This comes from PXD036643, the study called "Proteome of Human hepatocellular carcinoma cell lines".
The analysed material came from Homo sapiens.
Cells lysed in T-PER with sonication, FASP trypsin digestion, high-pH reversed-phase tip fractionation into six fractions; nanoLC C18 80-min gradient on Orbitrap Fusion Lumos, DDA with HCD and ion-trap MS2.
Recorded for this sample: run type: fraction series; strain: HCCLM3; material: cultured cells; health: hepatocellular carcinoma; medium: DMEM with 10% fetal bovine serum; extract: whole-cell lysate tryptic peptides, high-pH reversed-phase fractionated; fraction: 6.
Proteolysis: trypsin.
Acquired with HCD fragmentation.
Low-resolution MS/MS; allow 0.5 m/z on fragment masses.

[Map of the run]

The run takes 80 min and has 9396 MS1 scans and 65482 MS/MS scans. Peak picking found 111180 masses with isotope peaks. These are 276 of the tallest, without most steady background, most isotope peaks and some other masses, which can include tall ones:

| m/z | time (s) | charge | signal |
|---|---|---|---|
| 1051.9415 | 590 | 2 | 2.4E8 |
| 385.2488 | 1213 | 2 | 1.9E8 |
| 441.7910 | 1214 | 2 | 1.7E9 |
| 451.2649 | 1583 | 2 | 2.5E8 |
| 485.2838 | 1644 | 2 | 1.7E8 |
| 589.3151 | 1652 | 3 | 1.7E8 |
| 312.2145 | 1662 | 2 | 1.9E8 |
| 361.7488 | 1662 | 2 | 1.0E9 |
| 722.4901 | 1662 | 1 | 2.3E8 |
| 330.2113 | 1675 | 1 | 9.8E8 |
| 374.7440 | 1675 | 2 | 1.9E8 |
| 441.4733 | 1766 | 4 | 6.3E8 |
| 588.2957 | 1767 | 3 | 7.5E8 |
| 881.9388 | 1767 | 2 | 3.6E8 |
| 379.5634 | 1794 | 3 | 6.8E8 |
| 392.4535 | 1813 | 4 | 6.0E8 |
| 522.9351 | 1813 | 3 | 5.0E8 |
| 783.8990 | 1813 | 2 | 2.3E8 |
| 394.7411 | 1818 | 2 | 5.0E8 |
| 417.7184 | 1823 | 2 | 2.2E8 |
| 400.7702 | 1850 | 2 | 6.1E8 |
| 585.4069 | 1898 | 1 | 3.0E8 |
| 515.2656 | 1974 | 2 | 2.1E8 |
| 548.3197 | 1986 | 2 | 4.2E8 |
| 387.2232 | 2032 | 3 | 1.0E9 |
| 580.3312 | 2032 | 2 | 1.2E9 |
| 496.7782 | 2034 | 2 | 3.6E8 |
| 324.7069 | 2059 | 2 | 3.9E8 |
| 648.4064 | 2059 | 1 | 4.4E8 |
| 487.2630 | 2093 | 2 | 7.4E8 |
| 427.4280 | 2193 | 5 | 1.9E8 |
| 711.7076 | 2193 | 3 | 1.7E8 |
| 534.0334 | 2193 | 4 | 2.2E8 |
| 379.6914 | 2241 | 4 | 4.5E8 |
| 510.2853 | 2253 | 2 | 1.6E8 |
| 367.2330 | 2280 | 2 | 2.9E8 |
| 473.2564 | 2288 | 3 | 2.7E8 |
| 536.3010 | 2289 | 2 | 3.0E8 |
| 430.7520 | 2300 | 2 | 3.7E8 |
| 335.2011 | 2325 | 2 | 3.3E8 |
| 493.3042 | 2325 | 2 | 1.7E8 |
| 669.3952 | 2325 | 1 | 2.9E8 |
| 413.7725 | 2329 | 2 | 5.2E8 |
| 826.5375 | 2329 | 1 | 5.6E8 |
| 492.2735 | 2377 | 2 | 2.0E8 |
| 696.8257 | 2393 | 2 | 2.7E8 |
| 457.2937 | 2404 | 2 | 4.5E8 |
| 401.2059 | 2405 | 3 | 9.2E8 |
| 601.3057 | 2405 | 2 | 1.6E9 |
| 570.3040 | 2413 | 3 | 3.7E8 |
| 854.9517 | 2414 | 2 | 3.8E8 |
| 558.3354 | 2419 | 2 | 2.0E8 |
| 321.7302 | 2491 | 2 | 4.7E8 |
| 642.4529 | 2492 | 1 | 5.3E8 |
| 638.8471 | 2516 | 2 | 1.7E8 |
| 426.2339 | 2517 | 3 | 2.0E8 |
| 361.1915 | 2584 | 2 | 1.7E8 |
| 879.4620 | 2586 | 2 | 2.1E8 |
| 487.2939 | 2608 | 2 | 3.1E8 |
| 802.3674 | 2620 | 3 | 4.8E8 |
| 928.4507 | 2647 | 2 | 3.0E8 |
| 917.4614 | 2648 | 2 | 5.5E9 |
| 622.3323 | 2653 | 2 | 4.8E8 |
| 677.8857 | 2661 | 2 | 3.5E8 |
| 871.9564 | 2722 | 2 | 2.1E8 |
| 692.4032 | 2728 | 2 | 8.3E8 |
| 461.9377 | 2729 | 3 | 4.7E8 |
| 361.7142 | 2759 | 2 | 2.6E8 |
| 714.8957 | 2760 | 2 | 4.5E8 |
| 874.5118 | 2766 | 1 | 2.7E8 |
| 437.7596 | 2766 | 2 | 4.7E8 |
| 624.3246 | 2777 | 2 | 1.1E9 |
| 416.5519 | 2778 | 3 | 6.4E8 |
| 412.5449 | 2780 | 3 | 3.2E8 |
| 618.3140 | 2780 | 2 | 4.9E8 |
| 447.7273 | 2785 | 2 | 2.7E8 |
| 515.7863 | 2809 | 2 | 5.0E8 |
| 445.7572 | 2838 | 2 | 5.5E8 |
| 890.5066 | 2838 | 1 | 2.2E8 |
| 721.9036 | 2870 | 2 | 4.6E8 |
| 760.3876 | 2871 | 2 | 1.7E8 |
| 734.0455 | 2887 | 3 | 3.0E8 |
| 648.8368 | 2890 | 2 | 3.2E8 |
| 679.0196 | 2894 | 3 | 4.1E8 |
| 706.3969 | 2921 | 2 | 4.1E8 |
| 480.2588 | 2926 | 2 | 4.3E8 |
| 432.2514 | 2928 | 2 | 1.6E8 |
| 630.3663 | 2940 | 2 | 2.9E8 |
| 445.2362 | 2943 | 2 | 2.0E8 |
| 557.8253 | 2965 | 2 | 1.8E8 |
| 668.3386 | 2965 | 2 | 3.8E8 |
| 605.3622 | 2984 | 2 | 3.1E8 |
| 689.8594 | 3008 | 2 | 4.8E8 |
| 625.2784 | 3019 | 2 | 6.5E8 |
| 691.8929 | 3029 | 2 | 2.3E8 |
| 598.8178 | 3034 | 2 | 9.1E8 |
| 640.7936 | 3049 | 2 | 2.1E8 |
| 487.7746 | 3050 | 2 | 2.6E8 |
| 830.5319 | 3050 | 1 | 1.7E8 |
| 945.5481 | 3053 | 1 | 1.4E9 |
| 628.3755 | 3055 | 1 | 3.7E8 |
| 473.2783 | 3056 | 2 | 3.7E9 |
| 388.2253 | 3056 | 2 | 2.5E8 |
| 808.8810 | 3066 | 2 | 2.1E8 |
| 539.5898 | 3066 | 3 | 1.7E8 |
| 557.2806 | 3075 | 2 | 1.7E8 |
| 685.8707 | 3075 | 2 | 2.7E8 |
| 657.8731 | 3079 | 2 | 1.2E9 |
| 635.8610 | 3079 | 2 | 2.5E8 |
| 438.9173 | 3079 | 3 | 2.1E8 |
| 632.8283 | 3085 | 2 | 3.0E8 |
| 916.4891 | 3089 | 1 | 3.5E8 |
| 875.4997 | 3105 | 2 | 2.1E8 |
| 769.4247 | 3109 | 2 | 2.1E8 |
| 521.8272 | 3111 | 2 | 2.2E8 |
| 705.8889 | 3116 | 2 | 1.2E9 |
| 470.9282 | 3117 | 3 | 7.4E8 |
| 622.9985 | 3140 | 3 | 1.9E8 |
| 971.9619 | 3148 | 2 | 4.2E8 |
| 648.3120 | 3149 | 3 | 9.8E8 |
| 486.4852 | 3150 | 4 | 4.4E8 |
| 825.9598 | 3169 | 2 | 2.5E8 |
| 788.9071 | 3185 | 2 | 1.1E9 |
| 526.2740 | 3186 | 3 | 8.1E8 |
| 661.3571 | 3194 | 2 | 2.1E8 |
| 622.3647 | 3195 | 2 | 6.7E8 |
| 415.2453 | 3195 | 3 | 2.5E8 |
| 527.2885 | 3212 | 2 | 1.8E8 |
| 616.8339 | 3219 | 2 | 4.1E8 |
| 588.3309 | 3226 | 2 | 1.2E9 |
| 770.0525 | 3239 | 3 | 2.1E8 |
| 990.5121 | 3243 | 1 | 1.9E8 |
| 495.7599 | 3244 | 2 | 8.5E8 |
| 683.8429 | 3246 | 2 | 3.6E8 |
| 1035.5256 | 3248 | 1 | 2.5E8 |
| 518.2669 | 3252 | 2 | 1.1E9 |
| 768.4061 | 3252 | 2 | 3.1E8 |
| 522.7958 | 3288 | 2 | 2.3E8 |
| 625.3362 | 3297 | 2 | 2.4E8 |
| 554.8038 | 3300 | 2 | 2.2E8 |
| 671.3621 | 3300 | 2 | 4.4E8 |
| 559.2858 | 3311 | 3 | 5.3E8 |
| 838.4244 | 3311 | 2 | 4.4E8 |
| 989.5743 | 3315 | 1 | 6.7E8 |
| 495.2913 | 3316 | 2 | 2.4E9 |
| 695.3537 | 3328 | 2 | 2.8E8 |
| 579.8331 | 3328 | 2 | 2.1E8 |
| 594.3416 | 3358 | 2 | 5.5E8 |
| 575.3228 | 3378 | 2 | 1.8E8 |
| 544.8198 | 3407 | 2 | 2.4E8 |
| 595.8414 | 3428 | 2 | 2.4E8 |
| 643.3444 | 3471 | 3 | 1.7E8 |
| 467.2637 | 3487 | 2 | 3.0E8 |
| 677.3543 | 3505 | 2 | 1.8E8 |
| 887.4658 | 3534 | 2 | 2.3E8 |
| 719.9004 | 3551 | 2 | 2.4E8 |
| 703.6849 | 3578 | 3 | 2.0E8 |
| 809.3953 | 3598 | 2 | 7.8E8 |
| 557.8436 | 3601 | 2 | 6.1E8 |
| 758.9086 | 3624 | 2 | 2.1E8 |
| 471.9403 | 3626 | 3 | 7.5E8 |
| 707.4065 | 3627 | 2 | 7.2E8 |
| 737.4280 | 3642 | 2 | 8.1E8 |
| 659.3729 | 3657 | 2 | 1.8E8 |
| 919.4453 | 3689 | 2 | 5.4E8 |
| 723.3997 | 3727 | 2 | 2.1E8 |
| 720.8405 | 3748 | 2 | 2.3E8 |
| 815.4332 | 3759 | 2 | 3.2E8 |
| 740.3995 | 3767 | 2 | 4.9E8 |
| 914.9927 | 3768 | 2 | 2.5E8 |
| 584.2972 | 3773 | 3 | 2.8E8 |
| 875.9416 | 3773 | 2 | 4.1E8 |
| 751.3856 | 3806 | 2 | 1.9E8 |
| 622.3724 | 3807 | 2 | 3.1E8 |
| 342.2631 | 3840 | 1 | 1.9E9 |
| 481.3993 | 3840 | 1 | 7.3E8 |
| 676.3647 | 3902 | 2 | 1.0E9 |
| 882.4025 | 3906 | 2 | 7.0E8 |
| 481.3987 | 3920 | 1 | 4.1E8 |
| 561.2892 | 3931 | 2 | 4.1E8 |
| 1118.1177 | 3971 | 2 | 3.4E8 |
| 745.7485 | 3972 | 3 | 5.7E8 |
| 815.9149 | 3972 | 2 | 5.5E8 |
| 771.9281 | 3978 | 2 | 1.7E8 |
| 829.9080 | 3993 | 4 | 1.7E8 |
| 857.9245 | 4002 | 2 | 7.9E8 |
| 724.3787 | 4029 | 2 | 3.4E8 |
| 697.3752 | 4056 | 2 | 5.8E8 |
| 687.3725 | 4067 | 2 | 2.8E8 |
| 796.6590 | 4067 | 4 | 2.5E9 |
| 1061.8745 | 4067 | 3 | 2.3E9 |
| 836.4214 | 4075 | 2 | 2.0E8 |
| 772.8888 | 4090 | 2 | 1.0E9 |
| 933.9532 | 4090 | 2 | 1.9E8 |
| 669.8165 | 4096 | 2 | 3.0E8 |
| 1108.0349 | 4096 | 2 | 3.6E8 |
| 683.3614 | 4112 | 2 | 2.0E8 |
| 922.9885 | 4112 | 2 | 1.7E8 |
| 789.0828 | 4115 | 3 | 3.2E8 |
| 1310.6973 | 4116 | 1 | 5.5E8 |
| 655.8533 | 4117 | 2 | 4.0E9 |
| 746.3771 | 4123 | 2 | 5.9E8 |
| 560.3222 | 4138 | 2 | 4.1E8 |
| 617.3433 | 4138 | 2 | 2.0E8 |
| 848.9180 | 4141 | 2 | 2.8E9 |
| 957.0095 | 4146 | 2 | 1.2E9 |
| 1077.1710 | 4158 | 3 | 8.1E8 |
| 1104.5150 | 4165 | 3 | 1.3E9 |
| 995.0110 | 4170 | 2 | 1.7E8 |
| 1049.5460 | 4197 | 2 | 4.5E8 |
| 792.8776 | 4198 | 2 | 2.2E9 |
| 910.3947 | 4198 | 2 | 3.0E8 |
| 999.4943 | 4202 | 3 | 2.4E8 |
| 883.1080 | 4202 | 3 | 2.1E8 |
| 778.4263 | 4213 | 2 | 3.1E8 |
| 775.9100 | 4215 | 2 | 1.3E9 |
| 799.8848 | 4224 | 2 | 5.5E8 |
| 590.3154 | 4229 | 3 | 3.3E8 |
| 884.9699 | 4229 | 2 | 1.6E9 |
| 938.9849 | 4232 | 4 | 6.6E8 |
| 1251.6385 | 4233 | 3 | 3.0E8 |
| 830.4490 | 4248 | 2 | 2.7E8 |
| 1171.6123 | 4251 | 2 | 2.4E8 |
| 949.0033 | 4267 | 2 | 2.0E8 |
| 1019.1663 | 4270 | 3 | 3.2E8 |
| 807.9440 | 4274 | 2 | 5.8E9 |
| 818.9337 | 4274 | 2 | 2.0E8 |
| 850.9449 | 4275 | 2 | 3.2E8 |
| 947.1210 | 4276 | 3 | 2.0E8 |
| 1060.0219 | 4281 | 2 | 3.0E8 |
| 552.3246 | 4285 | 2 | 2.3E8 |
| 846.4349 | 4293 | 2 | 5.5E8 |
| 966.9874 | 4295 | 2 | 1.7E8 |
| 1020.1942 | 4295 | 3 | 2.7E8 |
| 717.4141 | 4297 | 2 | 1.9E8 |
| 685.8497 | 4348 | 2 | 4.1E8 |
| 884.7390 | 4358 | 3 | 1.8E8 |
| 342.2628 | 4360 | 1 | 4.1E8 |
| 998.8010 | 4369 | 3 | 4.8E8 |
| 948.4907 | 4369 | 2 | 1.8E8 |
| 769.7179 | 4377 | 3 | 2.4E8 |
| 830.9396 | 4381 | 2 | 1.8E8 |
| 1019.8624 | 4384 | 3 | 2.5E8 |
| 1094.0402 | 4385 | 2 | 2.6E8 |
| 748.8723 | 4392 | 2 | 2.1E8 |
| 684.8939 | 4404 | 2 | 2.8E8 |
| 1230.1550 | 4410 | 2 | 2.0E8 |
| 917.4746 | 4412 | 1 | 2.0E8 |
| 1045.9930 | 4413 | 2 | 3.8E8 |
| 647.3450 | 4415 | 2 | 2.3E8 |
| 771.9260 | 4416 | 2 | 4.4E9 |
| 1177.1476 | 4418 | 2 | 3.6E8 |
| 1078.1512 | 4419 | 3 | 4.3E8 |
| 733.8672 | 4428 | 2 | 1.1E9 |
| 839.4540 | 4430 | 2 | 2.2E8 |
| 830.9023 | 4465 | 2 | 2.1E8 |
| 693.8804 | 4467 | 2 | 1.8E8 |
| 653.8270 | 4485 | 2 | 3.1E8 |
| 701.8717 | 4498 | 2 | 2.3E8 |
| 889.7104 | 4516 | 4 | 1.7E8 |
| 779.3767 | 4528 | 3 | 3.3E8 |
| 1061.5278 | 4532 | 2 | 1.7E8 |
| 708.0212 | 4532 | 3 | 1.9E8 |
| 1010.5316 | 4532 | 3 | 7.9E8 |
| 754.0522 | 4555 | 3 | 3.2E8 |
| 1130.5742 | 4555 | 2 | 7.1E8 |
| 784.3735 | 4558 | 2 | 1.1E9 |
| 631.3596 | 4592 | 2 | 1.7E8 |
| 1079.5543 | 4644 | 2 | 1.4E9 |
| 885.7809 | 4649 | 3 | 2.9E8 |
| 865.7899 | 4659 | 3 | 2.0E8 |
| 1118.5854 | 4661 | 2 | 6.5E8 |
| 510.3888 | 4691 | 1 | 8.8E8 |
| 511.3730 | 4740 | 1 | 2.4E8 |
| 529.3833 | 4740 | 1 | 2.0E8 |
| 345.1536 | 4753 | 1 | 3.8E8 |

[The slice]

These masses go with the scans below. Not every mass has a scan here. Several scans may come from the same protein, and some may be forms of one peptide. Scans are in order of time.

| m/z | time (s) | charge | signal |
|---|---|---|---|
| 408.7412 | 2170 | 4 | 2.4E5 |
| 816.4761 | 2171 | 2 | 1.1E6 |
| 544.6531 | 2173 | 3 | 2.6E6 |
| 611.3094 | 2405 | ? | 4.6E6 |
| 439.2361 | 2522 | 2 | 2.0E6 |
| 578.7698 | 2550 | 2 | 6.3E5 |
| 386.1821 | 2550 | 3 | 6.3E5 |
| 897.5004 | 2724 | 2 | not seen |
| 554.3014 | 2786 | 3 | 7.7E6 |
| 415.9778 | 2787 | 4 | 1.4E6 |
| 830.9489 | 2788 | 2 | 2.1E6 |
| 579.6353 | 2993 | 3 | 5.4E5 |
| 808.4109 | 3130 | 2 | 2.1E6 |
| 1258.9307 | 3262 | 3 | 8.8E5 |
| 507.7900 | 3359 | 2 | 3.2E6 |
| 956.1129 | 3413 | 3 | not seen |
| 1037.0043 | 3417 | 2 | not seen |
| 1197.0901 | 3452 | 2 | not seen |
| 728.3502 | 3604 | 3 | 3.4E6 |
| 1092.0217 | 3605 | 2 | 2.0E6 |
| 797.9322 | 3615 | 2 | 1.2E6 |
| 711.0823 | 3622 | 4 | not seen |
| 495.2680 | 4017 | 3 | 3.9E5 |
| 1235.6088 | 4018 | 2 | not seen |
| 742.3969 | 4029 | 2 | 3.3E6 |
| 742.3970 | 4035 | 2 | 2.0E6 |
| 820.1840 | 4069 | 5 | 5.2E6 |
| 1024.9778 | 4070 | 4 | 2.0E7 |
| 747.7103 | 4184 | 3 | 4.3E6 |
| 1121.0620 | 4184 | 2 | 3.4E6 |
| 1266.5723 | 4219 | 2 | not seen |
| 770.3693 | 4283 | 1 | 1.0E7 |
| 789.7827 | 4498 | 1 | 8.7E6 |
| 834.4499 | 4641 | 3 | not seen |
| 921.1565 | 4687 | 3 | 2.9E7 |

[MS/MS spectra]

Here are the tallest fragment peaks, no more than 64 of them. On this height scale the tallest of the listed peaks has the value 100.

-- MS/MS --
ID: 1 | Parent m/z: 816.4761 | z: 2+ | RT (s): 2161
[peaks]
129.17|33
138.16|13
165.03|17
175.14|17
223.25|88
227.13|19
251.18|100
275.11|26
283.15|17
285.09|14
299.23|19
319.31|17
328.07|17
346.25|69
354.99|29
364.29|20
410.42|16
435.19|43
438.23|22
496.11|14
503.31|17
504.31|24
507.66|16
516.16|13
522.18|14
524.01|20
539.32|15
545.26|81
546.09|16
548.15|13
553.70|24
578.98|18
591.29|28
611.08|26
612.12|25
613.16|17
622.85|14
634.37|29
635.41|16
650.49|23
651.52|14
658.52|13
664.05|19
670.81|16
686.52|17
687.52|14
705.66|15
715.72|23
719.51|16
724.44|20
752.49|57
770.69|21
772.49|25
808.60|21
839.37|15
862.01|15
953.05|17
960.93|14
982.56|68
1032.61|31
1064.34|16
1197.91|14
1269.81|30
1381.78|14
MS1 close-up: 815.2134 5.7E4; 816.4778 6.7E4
Ranking:
#1 HLLASKPLGGLPETAK - 99%
Matched peaks: y3 319.31, y5 545.26, y6 658.52, y8 772.49, y10 982.56, y14 1381.78, b2 251.18, b3 364.29, b4 435.19, b6 650.49, y1-H2O 129.17, b3-H2O 346.25, b5-H2O 504.31, a2 223.25, a7 719.51, y5+i 546.09

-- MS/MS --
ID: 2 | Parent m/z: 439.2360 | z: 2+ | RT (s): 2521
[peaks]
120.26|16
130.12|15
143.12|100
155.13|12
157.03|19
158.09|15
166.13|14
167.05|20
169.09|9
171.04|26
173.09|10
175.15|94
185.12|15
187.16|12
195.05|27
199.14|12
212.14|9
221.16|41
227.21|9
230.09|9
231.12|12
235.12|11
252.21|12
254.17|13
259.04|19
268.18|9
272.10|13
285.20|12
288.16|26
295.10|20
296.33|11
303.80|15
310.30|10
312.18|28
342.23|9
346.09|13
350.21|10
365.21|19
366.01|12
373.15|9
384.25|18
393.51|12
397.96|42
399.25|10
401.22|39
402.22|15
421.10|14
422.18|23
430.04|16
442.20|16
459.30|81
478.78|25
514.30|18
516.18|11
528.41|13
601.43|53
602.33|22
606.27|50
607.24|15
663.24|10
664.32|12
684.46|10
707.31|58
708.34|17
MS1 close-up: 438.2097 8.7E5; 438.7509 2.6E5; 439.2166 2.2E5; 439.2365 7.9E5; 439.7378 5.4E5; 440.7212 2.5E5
Ranking:
#1 GLTFFHR - 95%
Matched peaks: y1 175.15, y2 312.18, y3 459.30, y4 606.27, y4²⁺ 303.80, y5 707.31, b2 171.04, b3 272.10, y2-NH3 295.10, y3-NH3 442.20, b3-H2O 254.17, b4-H2O 401.22, a2 143.12, y4+i 607.24, y5+i 708.34

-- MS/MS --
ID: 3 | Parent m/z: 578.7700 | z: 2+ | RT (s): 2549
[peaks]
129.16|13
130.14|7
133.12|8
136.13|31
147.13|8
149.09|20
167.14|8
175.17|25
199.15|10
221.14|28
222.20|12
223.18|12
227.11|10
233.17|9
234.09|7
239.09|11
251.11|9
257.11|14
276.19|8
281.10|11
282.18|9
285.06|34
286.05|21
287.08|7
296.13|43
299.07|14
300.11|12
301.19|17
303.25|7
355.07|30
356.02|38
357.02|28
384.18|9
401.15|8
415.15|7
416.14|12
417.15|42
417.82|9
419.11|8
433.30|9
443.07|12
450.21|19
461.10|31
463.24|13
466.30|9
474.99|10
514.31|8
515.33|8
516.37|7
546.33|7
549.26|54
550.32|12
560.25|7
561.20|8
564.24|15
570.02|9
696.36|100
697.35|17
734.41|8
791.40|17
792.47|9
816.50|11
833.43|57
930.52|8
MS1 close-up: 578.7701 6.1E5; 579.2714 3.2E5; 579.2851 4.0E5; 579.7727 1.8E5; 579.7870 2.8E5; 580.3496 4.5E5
Ranking:
#1 C[+57.0215]YHFVFQR - 99%
Matched peaks: y1 175.17, y2 303.25, y3 450.21, y4 549.26, y5 696.36, y6 833.43, y6²⁺ 417.15, b3 461.10, y2-H2O 285.06, b3-H2O 443.07, a1 133.12, a2 296.13, parent-H2O²⁺ 570.02, Y immonium 136.13, y4+i 550.32, y5+i 697.35

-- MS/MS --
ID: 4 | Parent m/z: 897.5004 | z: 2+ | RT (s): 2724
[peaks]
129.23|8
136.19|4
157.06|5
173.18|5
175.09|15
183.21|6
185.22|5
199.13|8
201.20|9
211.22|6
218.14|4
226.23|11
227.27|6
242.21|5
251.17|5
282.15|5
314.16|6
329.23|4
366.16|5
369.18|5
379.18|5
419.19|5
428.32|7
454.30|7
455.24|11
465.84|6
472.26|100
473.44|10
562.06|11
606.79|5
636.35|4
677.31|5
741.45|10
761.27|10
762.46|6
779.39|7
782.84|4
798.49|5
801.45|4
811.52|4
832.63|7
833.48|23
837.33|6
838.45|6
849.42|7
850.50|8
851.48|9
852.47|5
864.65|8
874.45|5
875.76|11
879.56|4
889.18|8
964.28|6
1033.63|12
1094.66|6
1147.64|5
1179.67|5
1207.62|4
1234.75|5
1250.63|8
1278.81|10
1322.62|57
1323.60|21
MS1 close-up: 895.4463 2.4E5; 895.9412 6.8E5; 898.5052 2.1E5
Ranking:
#1 TVLQYRPVHIDPISR - 99%
Matched peaks: y1 175.09, y4 472.26, y7 837.33, y7²⁺ 419.19, y9 1033.63, b2 201.20, b3 314.16, b6 761.27, b9 1094.66, b10 1207.62, b11 1322.62, y1-H2O 157.06, y4-H2O 454.30, y4-NH3 455.24, b2-H2O 183.21, a2 173.18, a10 1179.67, Y immonium 136.19, y4+i 473.44, b6+i 762.46, b11+i 1323.60

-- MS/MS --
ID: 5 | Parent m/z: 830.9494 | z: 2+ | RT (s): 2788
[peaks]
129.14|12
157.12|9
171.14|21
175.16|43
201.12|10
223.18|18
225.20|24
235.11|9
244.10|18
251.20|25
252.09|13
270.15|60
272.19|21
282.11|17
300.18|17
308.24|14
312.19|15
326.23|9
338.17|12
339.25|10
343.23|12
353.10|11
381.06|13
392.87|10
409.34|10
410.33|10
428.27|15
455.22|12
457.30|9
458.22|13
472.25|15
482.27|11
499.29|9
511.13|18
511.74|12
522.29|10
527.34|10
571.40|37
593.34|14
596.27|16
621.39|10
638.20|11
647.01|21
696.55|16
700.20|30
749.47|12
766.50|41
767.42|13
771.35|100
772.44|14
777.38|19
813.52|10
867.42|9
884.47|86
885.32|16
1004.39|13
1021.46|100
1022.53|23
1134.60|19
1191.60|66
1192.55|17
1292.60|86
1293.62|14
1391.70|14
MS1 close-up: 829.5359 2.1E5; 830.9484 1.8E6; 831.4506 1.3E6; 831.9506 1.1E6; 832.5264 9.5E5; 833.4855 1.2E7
Ranking:
#1 LGVVTGLHLAEVC[+57.0215]HR - 99%
Matched peaks: y1 175.16, y2 312.19, y3 472.25, y4 571.40, y5 700.20, y6 771.35, y7 884.47, y8 1021.46, y9 1134.60, y10 1191.60, y10²⁺ 596.27, y11 1292.60, y11²⁺ 647.01, y12 1391.70, y12²⁺ 696.55, b2 171.14, b3 270.15, b6 527.34, b8 777.38, y1-H2O 157.12, y3-NH3 455.22, y7-NH3 867.42, a6 499.29, a8 749.47, y6+i 772.44, y7+i 885.32, y8+i 1022.53, y10+i 1192.55, y11+i 1293.62

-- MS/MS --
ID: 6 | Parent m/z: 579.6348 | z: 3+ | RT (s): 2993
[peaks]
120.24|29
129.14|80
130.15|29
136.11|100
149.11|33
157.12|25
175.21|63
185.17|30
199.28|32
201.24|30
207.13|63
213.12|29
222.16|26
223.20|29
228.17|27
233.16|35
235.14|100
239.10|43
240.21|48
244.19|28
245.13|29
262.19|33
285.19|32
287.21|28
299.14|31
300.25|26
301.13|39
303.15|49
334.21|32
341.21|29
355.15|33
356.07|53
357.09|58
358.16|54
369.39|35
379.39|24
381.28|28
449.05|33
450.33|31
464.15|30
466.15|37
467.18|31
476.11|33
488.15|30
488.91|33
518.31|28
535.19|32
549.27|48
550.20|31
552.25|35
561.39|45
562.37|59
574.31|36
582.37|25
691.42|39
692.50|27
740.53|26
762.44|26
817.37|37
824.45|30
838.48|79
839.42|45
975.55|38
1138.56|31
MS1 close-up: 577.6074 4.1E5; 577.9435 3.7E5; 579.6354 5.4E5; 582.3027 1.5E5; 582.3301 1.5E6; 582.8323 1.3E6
Ranking:
#1 KEDILYHFNLTTSR - 99%
Matched peaks: y1 175.21, y2 262.19, y4 464.15, y6 691.42, y7 838.48, y8 975.55, y8²⁺ 488.15, y9 1138.56, y12²⁺ 740.53, b6 762.44, b7²⁺ 450.33, y1-H2O 157.12, y2-NH3 245.13, b5-NH3 582.37, F immonium 120.24, Y immonium 136.11, y7+i 839.42

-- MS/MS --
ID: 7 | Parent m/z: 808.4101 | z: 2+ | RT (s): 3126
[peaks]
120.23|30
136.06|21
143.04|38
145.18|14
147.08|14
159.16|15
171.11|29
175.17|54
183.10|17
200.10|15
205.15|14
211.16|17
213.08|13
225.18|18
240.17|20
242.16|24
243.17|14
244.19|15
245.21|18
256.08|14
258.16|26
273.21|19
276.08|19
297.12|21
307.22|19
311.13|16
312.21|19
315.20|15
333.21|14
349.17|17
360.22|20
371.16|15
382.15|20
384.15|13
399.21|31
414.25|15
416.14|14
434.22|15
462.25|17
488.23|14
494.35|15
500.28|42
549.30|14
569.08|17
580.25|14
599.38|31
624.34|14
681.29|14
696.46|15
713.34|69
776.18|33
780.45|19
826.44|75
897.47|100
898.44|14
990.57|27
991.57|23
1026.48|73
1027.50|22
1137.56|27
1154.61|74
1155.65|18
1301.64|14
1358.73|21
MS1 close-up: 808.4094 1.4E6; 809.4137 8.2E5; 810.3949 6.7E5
Ranking:
#1 GLSGFQEALNVTSHR - 99%
Matched peaks: y1 175.17, y2 312.21, y3 399.21, y4 500.28, y5 599.38, y6 713.34, y7 826.44, y8 897.47, y9 1026.48, y10 1154.61, y11 1301.64, y12 1358.73, b2 171.11, b3 258.16, b4 315.20, b5 462.25, y3-NH3 382.15, y10-NH3 1137.56, b3-H2O 240.17, b4-H2O 297.12, a2 143.04, a5 434.22, F immonium 120.23, y8+i 898.44, y9+i 1027.50, y10+i 1155.65

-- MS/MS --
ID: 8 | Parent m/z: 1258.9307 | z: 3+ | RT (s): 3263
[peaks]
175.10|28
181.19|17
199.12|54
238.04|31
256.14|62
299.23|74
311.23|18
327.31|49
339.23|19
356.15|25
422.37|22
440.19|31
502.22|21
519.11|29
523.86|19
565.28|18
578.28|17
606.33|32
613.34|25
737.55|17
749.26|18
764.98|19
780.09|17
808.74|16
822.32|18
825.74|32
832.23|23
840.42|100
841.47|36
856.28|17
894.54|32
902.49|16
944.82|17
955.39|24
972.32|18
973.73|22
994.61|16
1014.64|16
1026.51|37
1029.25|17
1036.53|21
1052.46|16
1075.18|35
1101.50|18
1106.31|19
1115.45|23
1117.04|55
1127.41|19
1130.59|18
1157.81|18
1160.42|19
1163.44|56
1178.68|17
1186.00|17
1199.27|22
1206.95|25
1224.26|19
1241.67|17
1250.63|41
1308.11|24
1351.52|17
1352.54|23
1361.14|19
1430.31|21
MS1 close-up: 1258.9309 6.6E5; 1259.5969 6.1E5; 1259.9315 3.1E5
Ranking:
#1 LIPTGAPGSNEQYNVGMVGTHGLETSHADSFSGSISR selected as M+1 - 90%
Matched peaks: y1 175.10, y6 606.33, y8 840.42, y9 955.39, y10 1026.51, y11 1163.44, y12 1250.63, y13 1351.52, y17²⁺ 894.54, y18²⁺ 944.82, y19²⁺ 973.73, y22²⁺ 1117.04, y5-NH3 502.22, y8-H2O 822.32, a2 199.12, y8+i 841.47

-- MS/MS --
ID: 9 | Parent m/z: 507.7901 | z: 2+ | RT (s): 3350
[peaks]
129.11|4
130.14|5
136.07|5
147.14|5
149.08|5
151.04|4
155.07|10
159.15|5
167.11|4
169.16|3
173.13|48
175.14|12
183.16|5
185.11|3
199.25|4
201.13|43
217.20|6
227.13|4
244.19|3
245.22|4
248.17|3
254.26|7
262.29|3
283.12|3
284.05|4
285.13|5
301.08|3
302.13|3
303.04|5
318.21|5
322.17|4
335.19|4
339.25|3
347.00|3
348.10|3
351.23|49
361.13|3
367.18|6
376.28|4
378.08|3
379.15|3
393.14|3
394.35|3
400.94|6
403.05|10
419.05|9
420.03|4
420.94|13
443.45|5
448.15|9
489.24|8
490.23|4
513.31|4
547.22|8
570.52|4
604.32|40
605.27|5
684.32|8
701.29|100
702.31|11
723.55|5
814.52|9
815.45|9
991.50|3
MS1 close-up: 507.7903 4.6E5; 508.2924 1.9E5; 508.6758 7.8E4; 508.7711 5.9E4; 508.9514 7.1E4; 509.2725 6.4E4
Ranking:
#1 SLLPGVLC[+57.0215]R - 99%
Matched peaks: y1 175.14, y2 335.19, y3 448.15, y4 547.22, y5 604.32, y6 701.29, y6²⁺ 351.23, y7 814.52, b2 201.13, y2-NH3 318.21, y6-NH3 684.32, b2-H2O 183.16, a2 173.13, y5+i 605.27, y6+i 702.31

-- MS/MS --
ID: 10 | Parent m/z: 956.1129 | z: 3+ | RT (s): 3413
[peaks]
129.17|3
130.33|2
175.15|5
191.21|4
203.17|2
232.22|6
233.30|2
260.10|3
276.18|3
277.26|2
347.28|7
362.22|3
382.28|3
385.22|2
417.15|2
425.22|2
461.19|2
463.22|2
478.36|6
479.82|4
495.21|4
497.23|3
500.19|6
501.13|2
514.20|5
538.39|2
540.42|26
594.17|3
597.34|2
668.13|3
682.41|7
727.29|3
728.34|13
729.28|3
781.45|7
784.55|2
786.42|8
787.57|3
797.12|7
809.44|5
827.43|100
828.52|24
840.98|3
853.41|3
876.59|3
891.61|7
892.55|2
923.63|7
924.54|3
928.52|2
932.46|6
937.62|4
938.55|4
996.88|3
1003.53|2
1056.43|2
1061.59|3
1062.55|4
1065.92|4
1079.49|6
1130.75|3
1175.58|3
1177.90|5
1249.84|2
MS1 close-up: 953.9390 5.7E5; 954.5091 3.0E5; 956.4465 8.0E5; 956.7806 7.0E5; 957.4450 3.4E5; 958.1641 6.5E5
Ranking:
#1 AFQMQMHESALPWDDHRPQVTWR - 99%
Matched peaks: y1 175.15, y6 786.42, y8 1079.49, y8²⁺ 540.42, y13²⁺ 853.41, b3 347.28, b4 478.36, b8 1003.53, y8-H2O 1061.59, b4-NH3 461.19, a2 191.21, y6+i 787.57

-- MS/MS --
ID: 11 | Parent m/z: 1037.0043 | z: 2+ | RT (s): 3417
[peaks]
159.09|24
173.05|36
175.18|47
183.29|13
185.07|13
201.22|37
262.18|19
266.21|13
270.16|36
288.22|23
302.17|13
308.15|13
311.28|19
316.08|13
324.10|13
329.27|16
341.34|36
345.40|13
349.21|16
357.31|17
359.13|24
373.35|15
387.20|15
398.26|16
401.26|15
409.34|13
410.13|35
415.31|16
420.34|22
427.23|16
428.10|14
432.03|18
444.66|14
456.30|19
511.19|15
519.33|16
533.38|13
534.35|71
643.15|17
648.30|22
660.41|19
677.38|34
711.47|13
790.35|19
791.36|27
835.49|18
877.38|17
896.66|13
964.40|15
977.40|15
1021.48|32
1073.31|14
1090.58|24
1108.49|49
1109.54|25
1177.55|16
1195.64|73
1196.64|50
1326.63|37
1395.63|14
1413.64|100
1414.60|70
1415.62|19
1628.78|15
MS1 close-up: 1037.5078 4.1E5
Ranking:
#1 SLSASTLSMSSGSSLGSLASSR - 99%
Matched peaks: y1 175.18, y2 262.18, y3 349.21, y4 420.34, y5 533.38, y7 677.38, y8 790.35, y9 877.38, y10 964.40, y11 1021.48, y12 1108.49, y13 1195.64, y14 1326.63, y15 1413.64, b2 201.22, b3 288.22, b4 359.13, b7 660.41, y12-H2O 1090.58, b2-H2O 183.29, b3-H2O 270.16, b4-H2O 341.34, a2 173.05, a6 519.33, y15+i 1414.60

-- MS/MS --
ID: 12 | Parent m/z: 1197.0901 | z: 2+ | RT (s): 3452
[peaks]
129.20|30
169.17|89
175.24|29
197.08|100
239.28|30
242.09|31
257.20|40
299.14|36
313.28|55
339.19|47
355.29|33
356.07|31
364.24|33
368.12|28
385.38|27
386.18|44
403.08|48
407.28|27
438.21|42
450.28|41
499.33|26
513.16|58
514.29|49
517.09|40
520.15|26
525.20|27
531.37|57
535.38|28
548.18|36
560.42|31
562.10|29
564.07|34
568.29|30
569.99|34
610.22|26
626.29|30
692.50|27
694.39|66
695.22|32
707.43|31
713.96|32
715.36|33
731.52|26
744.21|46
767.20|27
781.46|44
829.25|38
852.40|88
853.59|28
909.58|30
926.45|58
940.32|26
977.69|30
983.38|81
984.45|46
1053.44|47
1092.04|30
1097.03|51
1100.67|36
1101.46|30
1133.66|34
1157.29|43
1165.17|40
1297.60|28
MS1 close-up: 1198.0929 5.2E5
Ranking:
#1 SATPVLGPNSTANSIMASYQQQK - 90%
Matched peaks: y3 403.08, y4 531.37, y5 694.39, y6 781.46, y7 852.40, y8 983.38, b7 626.29, y1-H2O 129.20, y2-H2O 257.20, y3-H2O 385.38, b3-H2O 242.09, b4-H2O 339.19, b5-H2O 438.21, y11 or b14 1297.60, y5+i 695.22, y7+i 853.59, y8+i 984.45

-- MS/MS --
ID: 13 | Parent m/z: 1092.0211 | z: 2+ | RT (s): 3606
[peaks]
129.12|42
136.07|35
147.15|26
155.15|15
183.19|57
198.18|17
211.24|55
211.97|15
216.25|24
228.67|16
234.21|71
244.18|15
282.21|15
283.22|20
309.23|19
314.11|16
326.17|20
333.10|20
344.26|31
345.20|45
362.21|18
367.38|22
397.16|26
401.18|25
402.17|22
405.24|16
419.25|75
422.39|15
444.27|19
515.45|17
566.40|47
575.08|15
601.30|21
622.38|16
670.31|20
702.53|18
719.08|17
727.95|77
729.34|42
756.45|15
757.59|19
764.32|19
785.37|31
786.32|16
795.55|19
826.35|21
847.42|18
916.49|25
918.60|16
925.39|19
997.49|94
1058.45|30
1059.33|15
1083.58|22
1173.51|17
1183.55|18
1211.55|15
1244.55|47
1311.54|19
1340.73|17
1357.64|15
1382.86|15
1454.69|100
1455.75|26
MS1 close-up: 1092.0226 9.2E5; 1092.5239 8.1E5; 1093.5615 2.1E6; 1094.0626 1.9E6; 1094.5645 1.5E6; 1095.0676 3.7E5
Ranking:
#1 PLADTMRPDTLQDYFGQSK - 99%
Matched peaks: y1 147.15, y2 234.21, y3 362.21, y4 419.25, y5 566.40, y6 729.34, b2 211.24, b3 282.21, b4 397.16, b7 785.37, b9 997.49, b11 1211.55, b12²⁺ 670.31, b13 1454.69, b13²⁺ 727.95, y1-H2O 129.12, y2-H2O 216.25, y3-NH3 345.20, y4-H2O 401.18, y7-H2O 826.35, a2 183.19, a6 601.30, Y immonium 136.07, b7+i 786.32, b13+i 1455.75

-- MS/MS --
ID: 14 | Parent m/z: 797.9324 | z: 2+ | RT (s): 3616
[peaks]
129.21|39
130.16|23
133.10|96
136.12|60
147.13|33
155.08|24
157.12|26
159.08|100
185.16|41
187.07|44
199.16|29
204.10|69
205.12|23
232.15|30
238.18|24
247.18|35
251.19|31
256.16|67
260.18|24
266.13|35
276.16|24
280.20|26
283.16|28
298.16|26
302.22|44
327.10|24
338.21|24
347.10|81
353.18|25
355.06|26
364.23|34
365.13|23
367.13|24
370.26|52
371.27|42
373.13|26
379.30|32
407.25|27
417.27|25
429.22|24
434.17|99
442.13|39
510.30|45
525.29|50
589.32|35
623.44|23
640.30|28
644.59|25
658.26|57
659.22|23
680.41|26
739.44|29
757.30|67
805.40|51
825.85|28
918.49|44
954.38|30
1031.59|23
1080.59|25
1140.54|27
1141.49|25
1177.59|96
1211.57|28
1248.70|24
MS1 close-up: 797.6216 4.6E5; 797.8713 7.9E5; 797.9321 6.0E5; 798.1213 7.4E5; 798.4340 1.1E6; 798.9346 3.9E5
Ranking:
#1 SVC[+57.0215]APSEQLLHLIK - 99%
Matched peaks: y1 147.13, y2 260.18, y3 373.13, y4 510.30, y5 623.44, y9 1080.59, y10 1177.59, y10²⁺ 589.32, y11 1248.70, b2 187.07, b3 347.10, y1-H2O 129.21, b9-H2O 954.38, a2 159.08

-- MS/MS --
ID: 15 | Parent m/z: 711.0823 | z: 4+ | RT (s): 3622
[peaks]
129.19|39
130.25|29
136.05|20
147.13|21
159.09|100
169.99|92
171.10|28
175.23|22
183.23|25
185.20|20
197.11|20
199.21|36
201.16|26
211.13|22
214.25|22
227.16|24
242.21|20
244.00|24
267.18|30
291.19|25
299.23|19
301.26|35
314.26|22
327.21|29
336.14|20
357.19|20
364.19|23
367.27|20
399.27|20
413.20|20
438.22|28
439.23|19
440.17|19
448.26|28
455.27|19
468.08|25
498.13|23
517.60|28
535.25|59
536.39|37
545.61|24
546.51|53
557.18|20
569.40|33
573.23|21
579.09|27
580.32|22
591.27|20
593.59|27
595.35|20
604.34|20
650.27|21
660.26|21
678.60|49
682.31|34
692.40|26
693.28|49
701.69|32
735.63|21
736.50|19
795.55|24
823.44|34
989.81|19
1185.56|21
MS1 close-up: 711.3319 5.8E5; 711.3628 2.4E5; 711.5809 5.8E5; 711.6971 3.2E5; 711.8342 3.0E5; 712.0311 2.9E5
Ranking:
#1 WPDLQSHHELKPLEC[+57.0215]C[+57.0215]EFPFGSK - 90%
Matched peaks: y1 147.13, y3 291.19, y4 438.22, y5 535.25, y6 682.31, y16²⁺ 989.81, y16³⁺ 660.26, b3 399.27, y1-H2O 129.19, W immonium 159.09

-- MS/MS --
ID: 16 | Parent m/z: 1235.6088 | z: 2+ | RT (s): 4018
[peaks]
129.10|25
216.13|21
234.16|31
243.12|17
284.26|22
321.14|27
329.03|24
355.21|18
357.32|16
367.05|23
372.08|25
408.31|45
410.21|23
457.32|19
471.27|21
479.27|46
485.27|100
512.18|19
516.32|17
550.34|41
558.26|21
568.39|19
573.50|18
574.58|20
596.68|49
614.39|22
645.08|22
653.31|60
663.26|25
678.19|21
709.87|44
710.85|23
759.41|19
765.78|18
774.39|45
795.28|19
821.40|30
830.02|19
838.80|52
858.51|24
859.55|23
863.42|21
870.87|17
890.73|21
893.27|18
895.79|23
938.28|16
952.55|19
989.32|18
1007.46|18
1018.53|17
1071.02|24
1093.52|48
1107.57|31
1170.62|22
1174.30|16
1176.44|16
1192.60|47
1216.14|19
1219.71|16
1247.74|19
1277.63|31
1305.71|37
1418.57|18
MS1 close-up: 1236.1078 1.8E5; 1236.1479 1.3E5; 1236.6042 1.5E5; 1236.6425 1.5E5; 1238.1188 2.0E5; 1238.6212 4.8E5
Ranking:
#1 C[+57.0215]PARPPPSGSQGLLEEMLAASSSK - 99%
Matched peaks: y2 234.16, y3 321.14, y4 408.31, y5 479.27, y6 550.34, y7 663.26, b3 329.03, b4 485.27, b8 863.42, b10 1007.46, b12 1192.60, b13 1305.71, b13²⁺ 653.31, b14²⁺ 709.87, b15²⁺ 774.39, y1-H2O 129.10, y2-H2O 216.13, b7-NH3 759.41, a4 457.32

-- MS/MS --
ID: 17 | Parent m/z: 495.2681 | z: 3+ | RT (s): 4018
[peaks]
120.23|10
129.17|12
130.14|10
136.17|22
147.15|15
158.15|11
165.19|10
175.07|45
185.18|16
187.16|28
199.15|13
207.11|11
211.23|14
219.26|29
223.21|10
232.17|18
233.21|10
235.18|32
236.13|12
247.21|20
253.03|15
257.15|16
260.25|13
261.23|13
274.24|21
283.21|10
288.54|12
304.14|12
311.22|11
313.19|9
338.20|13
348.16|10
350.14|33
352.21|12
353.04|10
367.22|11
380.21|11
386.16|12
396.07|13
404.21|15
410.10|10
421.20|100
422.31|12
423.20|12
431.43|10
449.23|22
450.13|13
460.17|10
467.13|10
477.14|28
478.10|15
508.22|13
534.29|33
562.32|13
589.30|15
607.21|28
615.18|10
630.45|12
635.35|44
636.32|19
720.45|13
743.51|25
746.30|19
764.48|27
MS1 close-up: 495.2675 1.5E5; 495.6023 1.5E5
Ranking:
#1 ASPHDVLETIFVR - 99%
Matched peaks: y1 175.07, y2 274.24, y3 421.20, y4 534.29, y5 635.35, y6 764.48, b5 508.22, b6 607.21, b6²⁺ 304.14, y2-NH3 257.15, y3+i 422.31, y5+i 636.32

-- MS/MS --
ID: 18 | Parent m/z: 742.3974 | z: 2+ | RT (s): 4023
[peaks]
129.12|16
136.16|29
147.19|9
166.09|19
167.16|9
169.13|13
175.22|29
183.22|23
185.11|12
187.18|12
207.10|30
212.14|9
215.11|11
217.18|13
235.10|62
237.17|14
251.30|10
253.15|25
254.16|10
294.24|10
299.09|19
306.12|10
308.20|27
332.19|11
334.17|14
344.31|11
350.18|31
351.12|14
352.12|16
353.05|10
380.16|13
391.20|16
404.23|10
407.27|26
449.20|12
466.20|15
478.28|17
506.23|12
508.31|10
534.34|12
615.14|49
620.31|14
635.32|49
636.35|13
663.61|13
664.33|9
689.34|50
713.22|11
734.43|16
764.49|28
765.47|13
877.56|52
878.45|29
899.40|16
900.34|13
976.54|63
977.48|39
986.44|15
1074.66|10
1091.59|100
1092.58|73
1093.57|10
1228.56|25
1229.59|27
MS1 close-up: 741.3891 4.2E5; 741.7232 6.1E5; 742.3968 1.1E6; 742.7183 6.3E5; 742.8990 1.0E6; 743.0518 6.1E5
Same neutral mass as scan 17, at another charge and at about the same time. Recurring here: scan 17's b5, y1, y4, y5 and y6.
Ranking:
#1 ASPHDVLETIFVR - 99%
Matched peaks: y1 175.22, y4 534.34, y5 635.32, y6 764.49, y7 877.56, y8 976.54, y9 1091.59, y10 1228.56, y10²⁺ 615.14, y11²⁺ 663.61, b5 508.31, y3-NH3 404.23, y9-NH3 1074.66, y5+i 636.35, y6+i 765.47, y7+i 878.45, y8+i 977.48, y9+i 1092.58

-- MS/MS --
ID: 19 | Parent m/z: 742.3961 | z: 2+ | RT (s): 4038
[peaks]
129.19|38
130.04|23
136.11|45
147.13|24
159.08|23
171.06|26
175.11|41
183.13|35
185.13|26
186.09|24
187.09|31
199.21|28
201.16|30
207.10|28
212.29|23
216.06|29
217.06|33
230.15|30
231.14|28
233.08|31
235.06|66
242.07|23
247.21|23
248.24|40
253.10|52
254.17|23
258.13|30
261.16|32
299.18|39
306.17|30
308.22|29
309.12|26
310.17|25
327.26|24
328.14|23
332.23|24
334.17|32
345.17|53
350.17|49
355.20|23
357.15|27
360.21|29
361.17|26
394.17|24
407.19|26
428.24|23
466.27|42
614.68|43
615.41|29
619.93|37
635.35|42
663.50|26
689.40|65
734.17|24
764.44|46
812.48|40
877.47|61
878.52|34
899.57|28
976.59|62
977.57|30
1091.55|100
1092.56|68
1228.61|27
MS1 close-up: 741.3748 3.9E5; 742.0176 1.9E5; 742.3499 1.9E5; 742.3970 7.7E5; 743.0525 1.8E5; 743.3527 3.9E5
Same precursor as scan 18 and at about the same time. Recurring here: that scan's y1, y5, y6, y7, y8, y9, y10 and y11²⁺.
Ranking:
#1 ASPHDVLETIFVR - 99%
Matched peaks: y1 175.11, y5 635.35, y6 764.44, y7 877.47, y8 976.59, y9 1091.55, y10 1228.61, y11²⁺ 663.50, b2 159.08, y7+i 878.52, y8+i 977.57, y9+i 1092.56

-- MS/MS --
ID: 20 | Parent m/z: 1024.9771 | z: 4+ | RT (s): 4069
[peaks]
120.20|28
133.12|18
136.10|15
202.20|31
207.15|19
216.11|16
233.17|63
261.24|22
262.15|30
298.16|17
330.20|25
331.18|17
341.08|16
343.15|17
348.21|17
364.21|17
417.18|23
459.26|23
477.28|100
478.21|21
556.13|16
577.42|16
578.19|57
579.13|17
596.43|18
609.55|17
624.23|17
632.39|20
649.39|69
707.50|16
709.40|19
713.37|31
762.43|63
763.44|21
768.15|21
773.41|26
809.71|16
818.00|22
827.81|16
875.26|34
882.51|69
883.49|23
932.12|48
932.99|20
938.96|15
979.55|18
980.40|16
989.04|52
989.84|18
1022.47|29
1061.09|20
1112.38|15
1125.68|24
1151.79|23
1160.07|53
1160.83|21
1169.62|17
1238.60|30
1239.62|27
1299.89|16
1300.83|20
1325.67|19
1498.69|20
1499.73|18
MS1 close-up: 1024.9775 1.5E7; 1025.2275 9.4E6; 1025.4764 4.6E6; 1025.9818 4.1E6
Ranking:
#1 SNNTSKPSHSVDAHTAEVNC[+57.0215]LSFNPYSEFILATGSADK selected as M+1 - 85%
#2 anything else - 15%
Matched peaks: y2 262.15, y5 477.28, y6 578.19, y7 649.39, y8 762.43, y9 875.26, y10 1022.47, y11 1151.79, y12 1238.60, y14 1498.69, b2 202.20, b4 417.18, b6 632.39, b13 1325.67, b16²⁺ 818.00, b17²⁺ 882.51, b18²⁺ 932.12, b19²⁺ 989.04, b20³⁺ 713.37, b21²⁺ 1125.68, b24²⁺ 1299.89, b30³⁺ 1112.38, y5-H2O 459.26, b3-H2O 298.16, b22-H2O²⁺ 1160.07, F immonium 120.20, Y immonium 136.10, y5+i 478.21, y6+i 579.13, y8+i 763.44, y12+i 1239.62, y14+i 1499.73

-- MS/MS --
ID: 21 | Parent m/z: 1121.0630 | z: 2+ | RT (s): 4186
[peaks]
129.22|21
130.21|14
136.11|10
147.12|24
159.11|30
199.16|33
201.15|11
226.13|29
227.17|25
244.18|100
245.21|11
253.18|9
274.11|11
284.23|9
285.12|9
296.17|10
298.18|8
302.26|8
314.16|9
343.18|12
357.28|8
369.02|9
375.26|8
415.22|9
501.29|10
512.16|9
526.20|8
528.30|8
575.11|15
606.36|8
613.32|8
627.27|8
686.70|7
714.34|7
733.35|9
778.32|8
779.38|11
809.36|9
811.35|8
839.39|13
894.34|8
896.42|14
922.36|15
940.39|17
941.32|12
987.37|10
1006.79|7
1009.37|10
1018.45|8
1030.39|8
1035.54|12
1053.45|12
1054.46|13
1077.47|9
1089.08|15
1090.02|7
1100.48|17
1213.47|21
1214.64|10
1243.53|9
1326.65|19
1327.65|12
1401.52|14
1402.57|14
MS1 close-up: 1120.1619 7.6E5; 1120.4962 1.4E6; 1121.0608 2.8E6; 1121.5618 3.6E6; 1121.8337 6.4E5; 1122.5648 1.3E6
Ranking:
#1 LLSASDDHTIC[+57.0215]LWDISAVPK - 99%
Matched peaks: y1 147.12, y2 244.18, y3 343.18, y5 501.29, b2 227.17, b3 314.16, b8 839.39, b9 940.39, b10 1053.45, b11 1213.47, b12 1326.65, y2-H2O 226.13, b3-H2O 296.17, b9-H2O 922.36, b10-H2O 1035.54, a2 199.16, a4 357.28, a8 811.35, W immonium 159.11, b9+i 941.32, b11+i 1214.64, b12+i 1327.65

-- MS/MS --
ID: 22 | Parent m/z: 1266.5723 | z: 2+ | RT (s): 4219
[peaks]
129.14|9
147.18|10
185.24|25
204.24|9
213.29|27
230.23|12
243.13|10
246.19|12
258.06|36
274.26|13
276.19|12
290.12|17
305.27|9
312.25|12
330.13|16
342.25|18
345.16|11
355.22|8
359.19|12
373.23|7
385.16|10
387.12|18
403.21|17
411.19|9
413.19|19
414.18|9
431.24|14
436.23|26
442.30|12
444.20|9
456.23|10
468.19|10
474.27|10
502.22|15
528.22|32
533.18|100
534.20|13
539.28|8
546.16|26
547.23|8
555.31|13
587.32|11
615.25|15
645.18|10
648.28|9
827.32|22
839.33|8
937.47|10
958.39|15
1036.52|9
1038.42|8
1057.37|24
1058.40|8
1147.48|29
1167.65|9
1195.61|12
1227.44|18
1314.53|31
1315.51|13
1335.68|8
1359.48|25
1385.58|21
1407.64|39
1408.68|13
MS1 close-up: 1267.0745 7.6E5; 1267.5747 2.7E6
Ranking:
#1 VLEC[+57.0215]LASGIVMPDGSGIYDPC[+57.0215]EK and a sodium ion in place of a proton (+21.982 Da), position not fixed by the fragments - 90%
Matched peaks: y1 147.18, y2 276.19, y3 436.23, y4 533.18, y5 648.28, y12 1359.48, b2 213.29, b3 342.25, b4 502.22, b5 615.25, b13 1407.64, y1-H2O 129.14, y2-H2O 258.06, a2 185.24, a4 474.27, a5 587.32, y4+i 534.20, b13+i 1408.68

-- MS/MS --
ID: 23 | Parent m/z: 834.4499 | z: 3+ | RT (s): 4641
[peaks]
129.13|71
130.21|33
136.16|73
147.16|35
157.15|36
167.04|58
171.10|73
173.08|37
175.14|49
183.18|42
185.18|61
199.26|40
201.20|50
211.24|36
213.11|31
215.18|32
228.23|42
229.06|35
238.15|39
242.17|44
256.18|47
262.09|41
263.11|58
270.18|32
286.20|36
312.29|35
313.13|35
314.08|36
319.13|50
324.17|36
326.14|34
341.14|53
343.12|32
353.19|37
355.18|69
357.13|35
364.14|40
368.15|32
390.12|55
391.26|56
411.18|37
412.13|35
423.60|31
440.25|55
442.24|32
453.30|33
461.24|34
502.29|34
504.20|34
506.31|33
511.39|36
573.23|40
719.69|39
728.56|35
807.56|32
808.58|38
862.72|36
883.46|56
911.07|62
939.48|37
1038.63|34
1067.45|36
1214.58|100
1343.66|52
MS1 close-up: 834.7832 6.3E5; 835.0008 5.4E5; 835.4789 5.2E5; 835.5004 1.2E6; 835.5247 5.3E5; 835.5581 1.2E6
Ranking:
#1 AVPSAPTGPGPLLEFALHEDLLTR - 99%
Matched peaks: y1 175.14, y4 502.29, y7 883.46, y9 1067.45, y10 1214.58, y11 1343.66, y15²⁺ 862.72, y16²⁺ 911.07, y17²⁺ 939.48, y19²⁺ 1038.63, b2 171.10, b4 355.18

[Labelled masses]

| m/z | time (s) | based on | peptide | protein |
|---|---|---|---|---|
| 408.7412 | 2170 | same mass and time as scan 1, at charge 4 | HLLASKPLGGLPETAK | DST |
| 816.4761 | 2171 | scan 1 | HLLASKPLGGLPETAK | DST |
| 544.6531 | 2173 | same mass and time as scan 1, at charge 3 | HLLASKPLGGLPETAK | DST |
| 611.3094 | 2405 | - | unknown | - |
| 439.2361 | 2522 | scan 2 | GLTFFHR | TTC13 |
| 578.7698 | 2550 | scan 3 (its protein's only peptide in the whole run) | C[+57.0215]YHFVFQR | ALG9 (rests on one peptide) |
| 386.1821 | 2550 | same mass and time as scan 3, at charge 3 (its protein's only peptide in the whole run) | C[+57.0215]YHFVFQR | ALG9 (rests on one peptide) |
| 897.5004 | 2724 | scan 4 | TVLQYRPVHIDPISR | RBM12B |
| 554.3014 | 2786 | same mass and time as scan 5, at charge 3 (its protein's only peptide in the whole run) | LGVVTGLHLAEVC[+57.0215]HR | SLC11A2 (rests on one peptide) |
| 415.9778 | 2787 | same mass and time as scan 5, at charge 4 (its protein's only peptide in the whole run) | LGVVTGLHLAEVC[+57.0215]HR | SLC11A2 (rests on one peptide) |
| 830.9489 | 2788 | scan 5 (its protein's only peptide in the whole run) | LGVVTGLHLAEVC[+57.0215]HR | SLC11A2 (rests on one peptide) |
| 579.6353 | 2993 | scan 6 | KEDILYHFNLTTSR | UPP1 |
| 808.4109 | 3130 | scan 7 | GLSGFQEALNVTSHR | TNIK |
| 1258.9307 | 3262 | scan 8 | LIPTGAPGSNEQYNVGMVGTHGLETSHADSFSGSISR selected as M+1 | TNIK |
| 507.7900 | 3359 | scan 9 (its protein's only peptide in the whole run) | SLLPGVLC[+57.0215]R | GABPB1 (rests on one peptide) |
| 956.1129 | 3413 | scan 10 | AFQMQMHESALPWDDHRPQVTWR | ELP1 |
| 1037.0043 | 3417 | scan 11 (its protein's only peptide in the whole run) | SLSASTLSMSSGSSLGSLASSR | WWC2 (rests on one peptide) |
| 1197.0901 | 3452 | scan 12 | SATPVLGPNSTANSIMASYQQQK | ELP1 |
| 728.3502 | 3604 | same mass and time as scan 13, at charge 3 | PLADTMRPDTLQDYFGQSK | WRNIP1 |
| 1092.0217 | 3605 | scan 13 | PLADTMRPDTLQDYFGQSK | WRNIP1 |
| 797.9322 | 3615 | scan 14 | SVC[+57.0215]APSEQLLHLIK | CSTF1 |
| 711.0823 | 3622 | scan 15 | WPDLQSHHELKPLEC[+57.0215]C[+57.0215]EFPFGSK | SMAD9 (or a close relative) |
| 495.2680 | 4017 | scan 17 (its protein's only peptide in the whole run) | ASPHDVLETIFVR | ATG13 (rests on one peptide) |
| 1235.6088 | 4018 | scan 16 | C[+57.0215]PARPPPSGSQGLLEEMLAASSSK | TNKS1BP1 |
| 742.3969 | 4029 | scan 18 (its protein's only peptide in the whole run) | ASPHDVLETIFVR | ATG13 (rests on one peptide) |
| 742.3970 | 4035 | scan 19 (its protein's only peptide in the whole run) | ASPHDVLETIFVR | ATG13 (rests on one peptide) |
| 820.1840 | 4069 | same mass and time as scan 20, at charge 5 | SNNTSKPSHSVDAHTAEVNC[+57.0215]LSFNPYSEFILATGSADK selected as M+1 | RBBP4 |
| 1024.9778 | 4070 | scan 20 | SNNTSKPSHSVDAHTAEVNC[+57.0215]LSFNPYSEFILATGSADK selected as M+1 | RBBP4 |
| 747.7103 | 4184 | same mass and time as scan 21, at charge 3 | LLSASDDHTIC[+57.0215]LWDISAVPK | RBBP4 |
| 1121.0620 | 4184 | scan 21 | LLSASDDHTIC[+57.0215]LWDISAVPK | RBBP4 |
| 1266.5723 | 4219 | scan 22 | VLEC[+57.0215]LASGIVMPDGSGIYDPC[+57.0215]EK and a sodium ion in place of a proton (+21.982 Da), position not fixed by the fragments | ILF3 |
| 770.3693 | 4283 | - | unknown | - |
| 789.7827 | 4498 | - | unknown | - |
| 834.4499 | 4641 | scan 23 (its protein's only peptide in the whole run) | AVPSAPTGPGPLLEFALHEDLLTR | FHIP1B (rests on one peptide) |
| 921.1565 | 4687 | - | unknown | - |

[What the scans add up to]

- Scans 7 and 8: 2 peptides of TRAF2 and NCK-interacting protein kinase (TNIK, Q9UKE5). These scans cover residues 618-632 and 863-899 of its 1360 residues.
- Scans 10 and 12: 2 peptides of Elongator complex protein 1 (ELP1, O95163). These scans cover residues 179-201 and 1282-1304 of its 1332 residues.
- Scans 20 and 21: 2 peptides of Histone-binding protein RBBP4 (RBBP4, Q09028). These scans cover residues 193-212 and 259-296 of its 425 residues.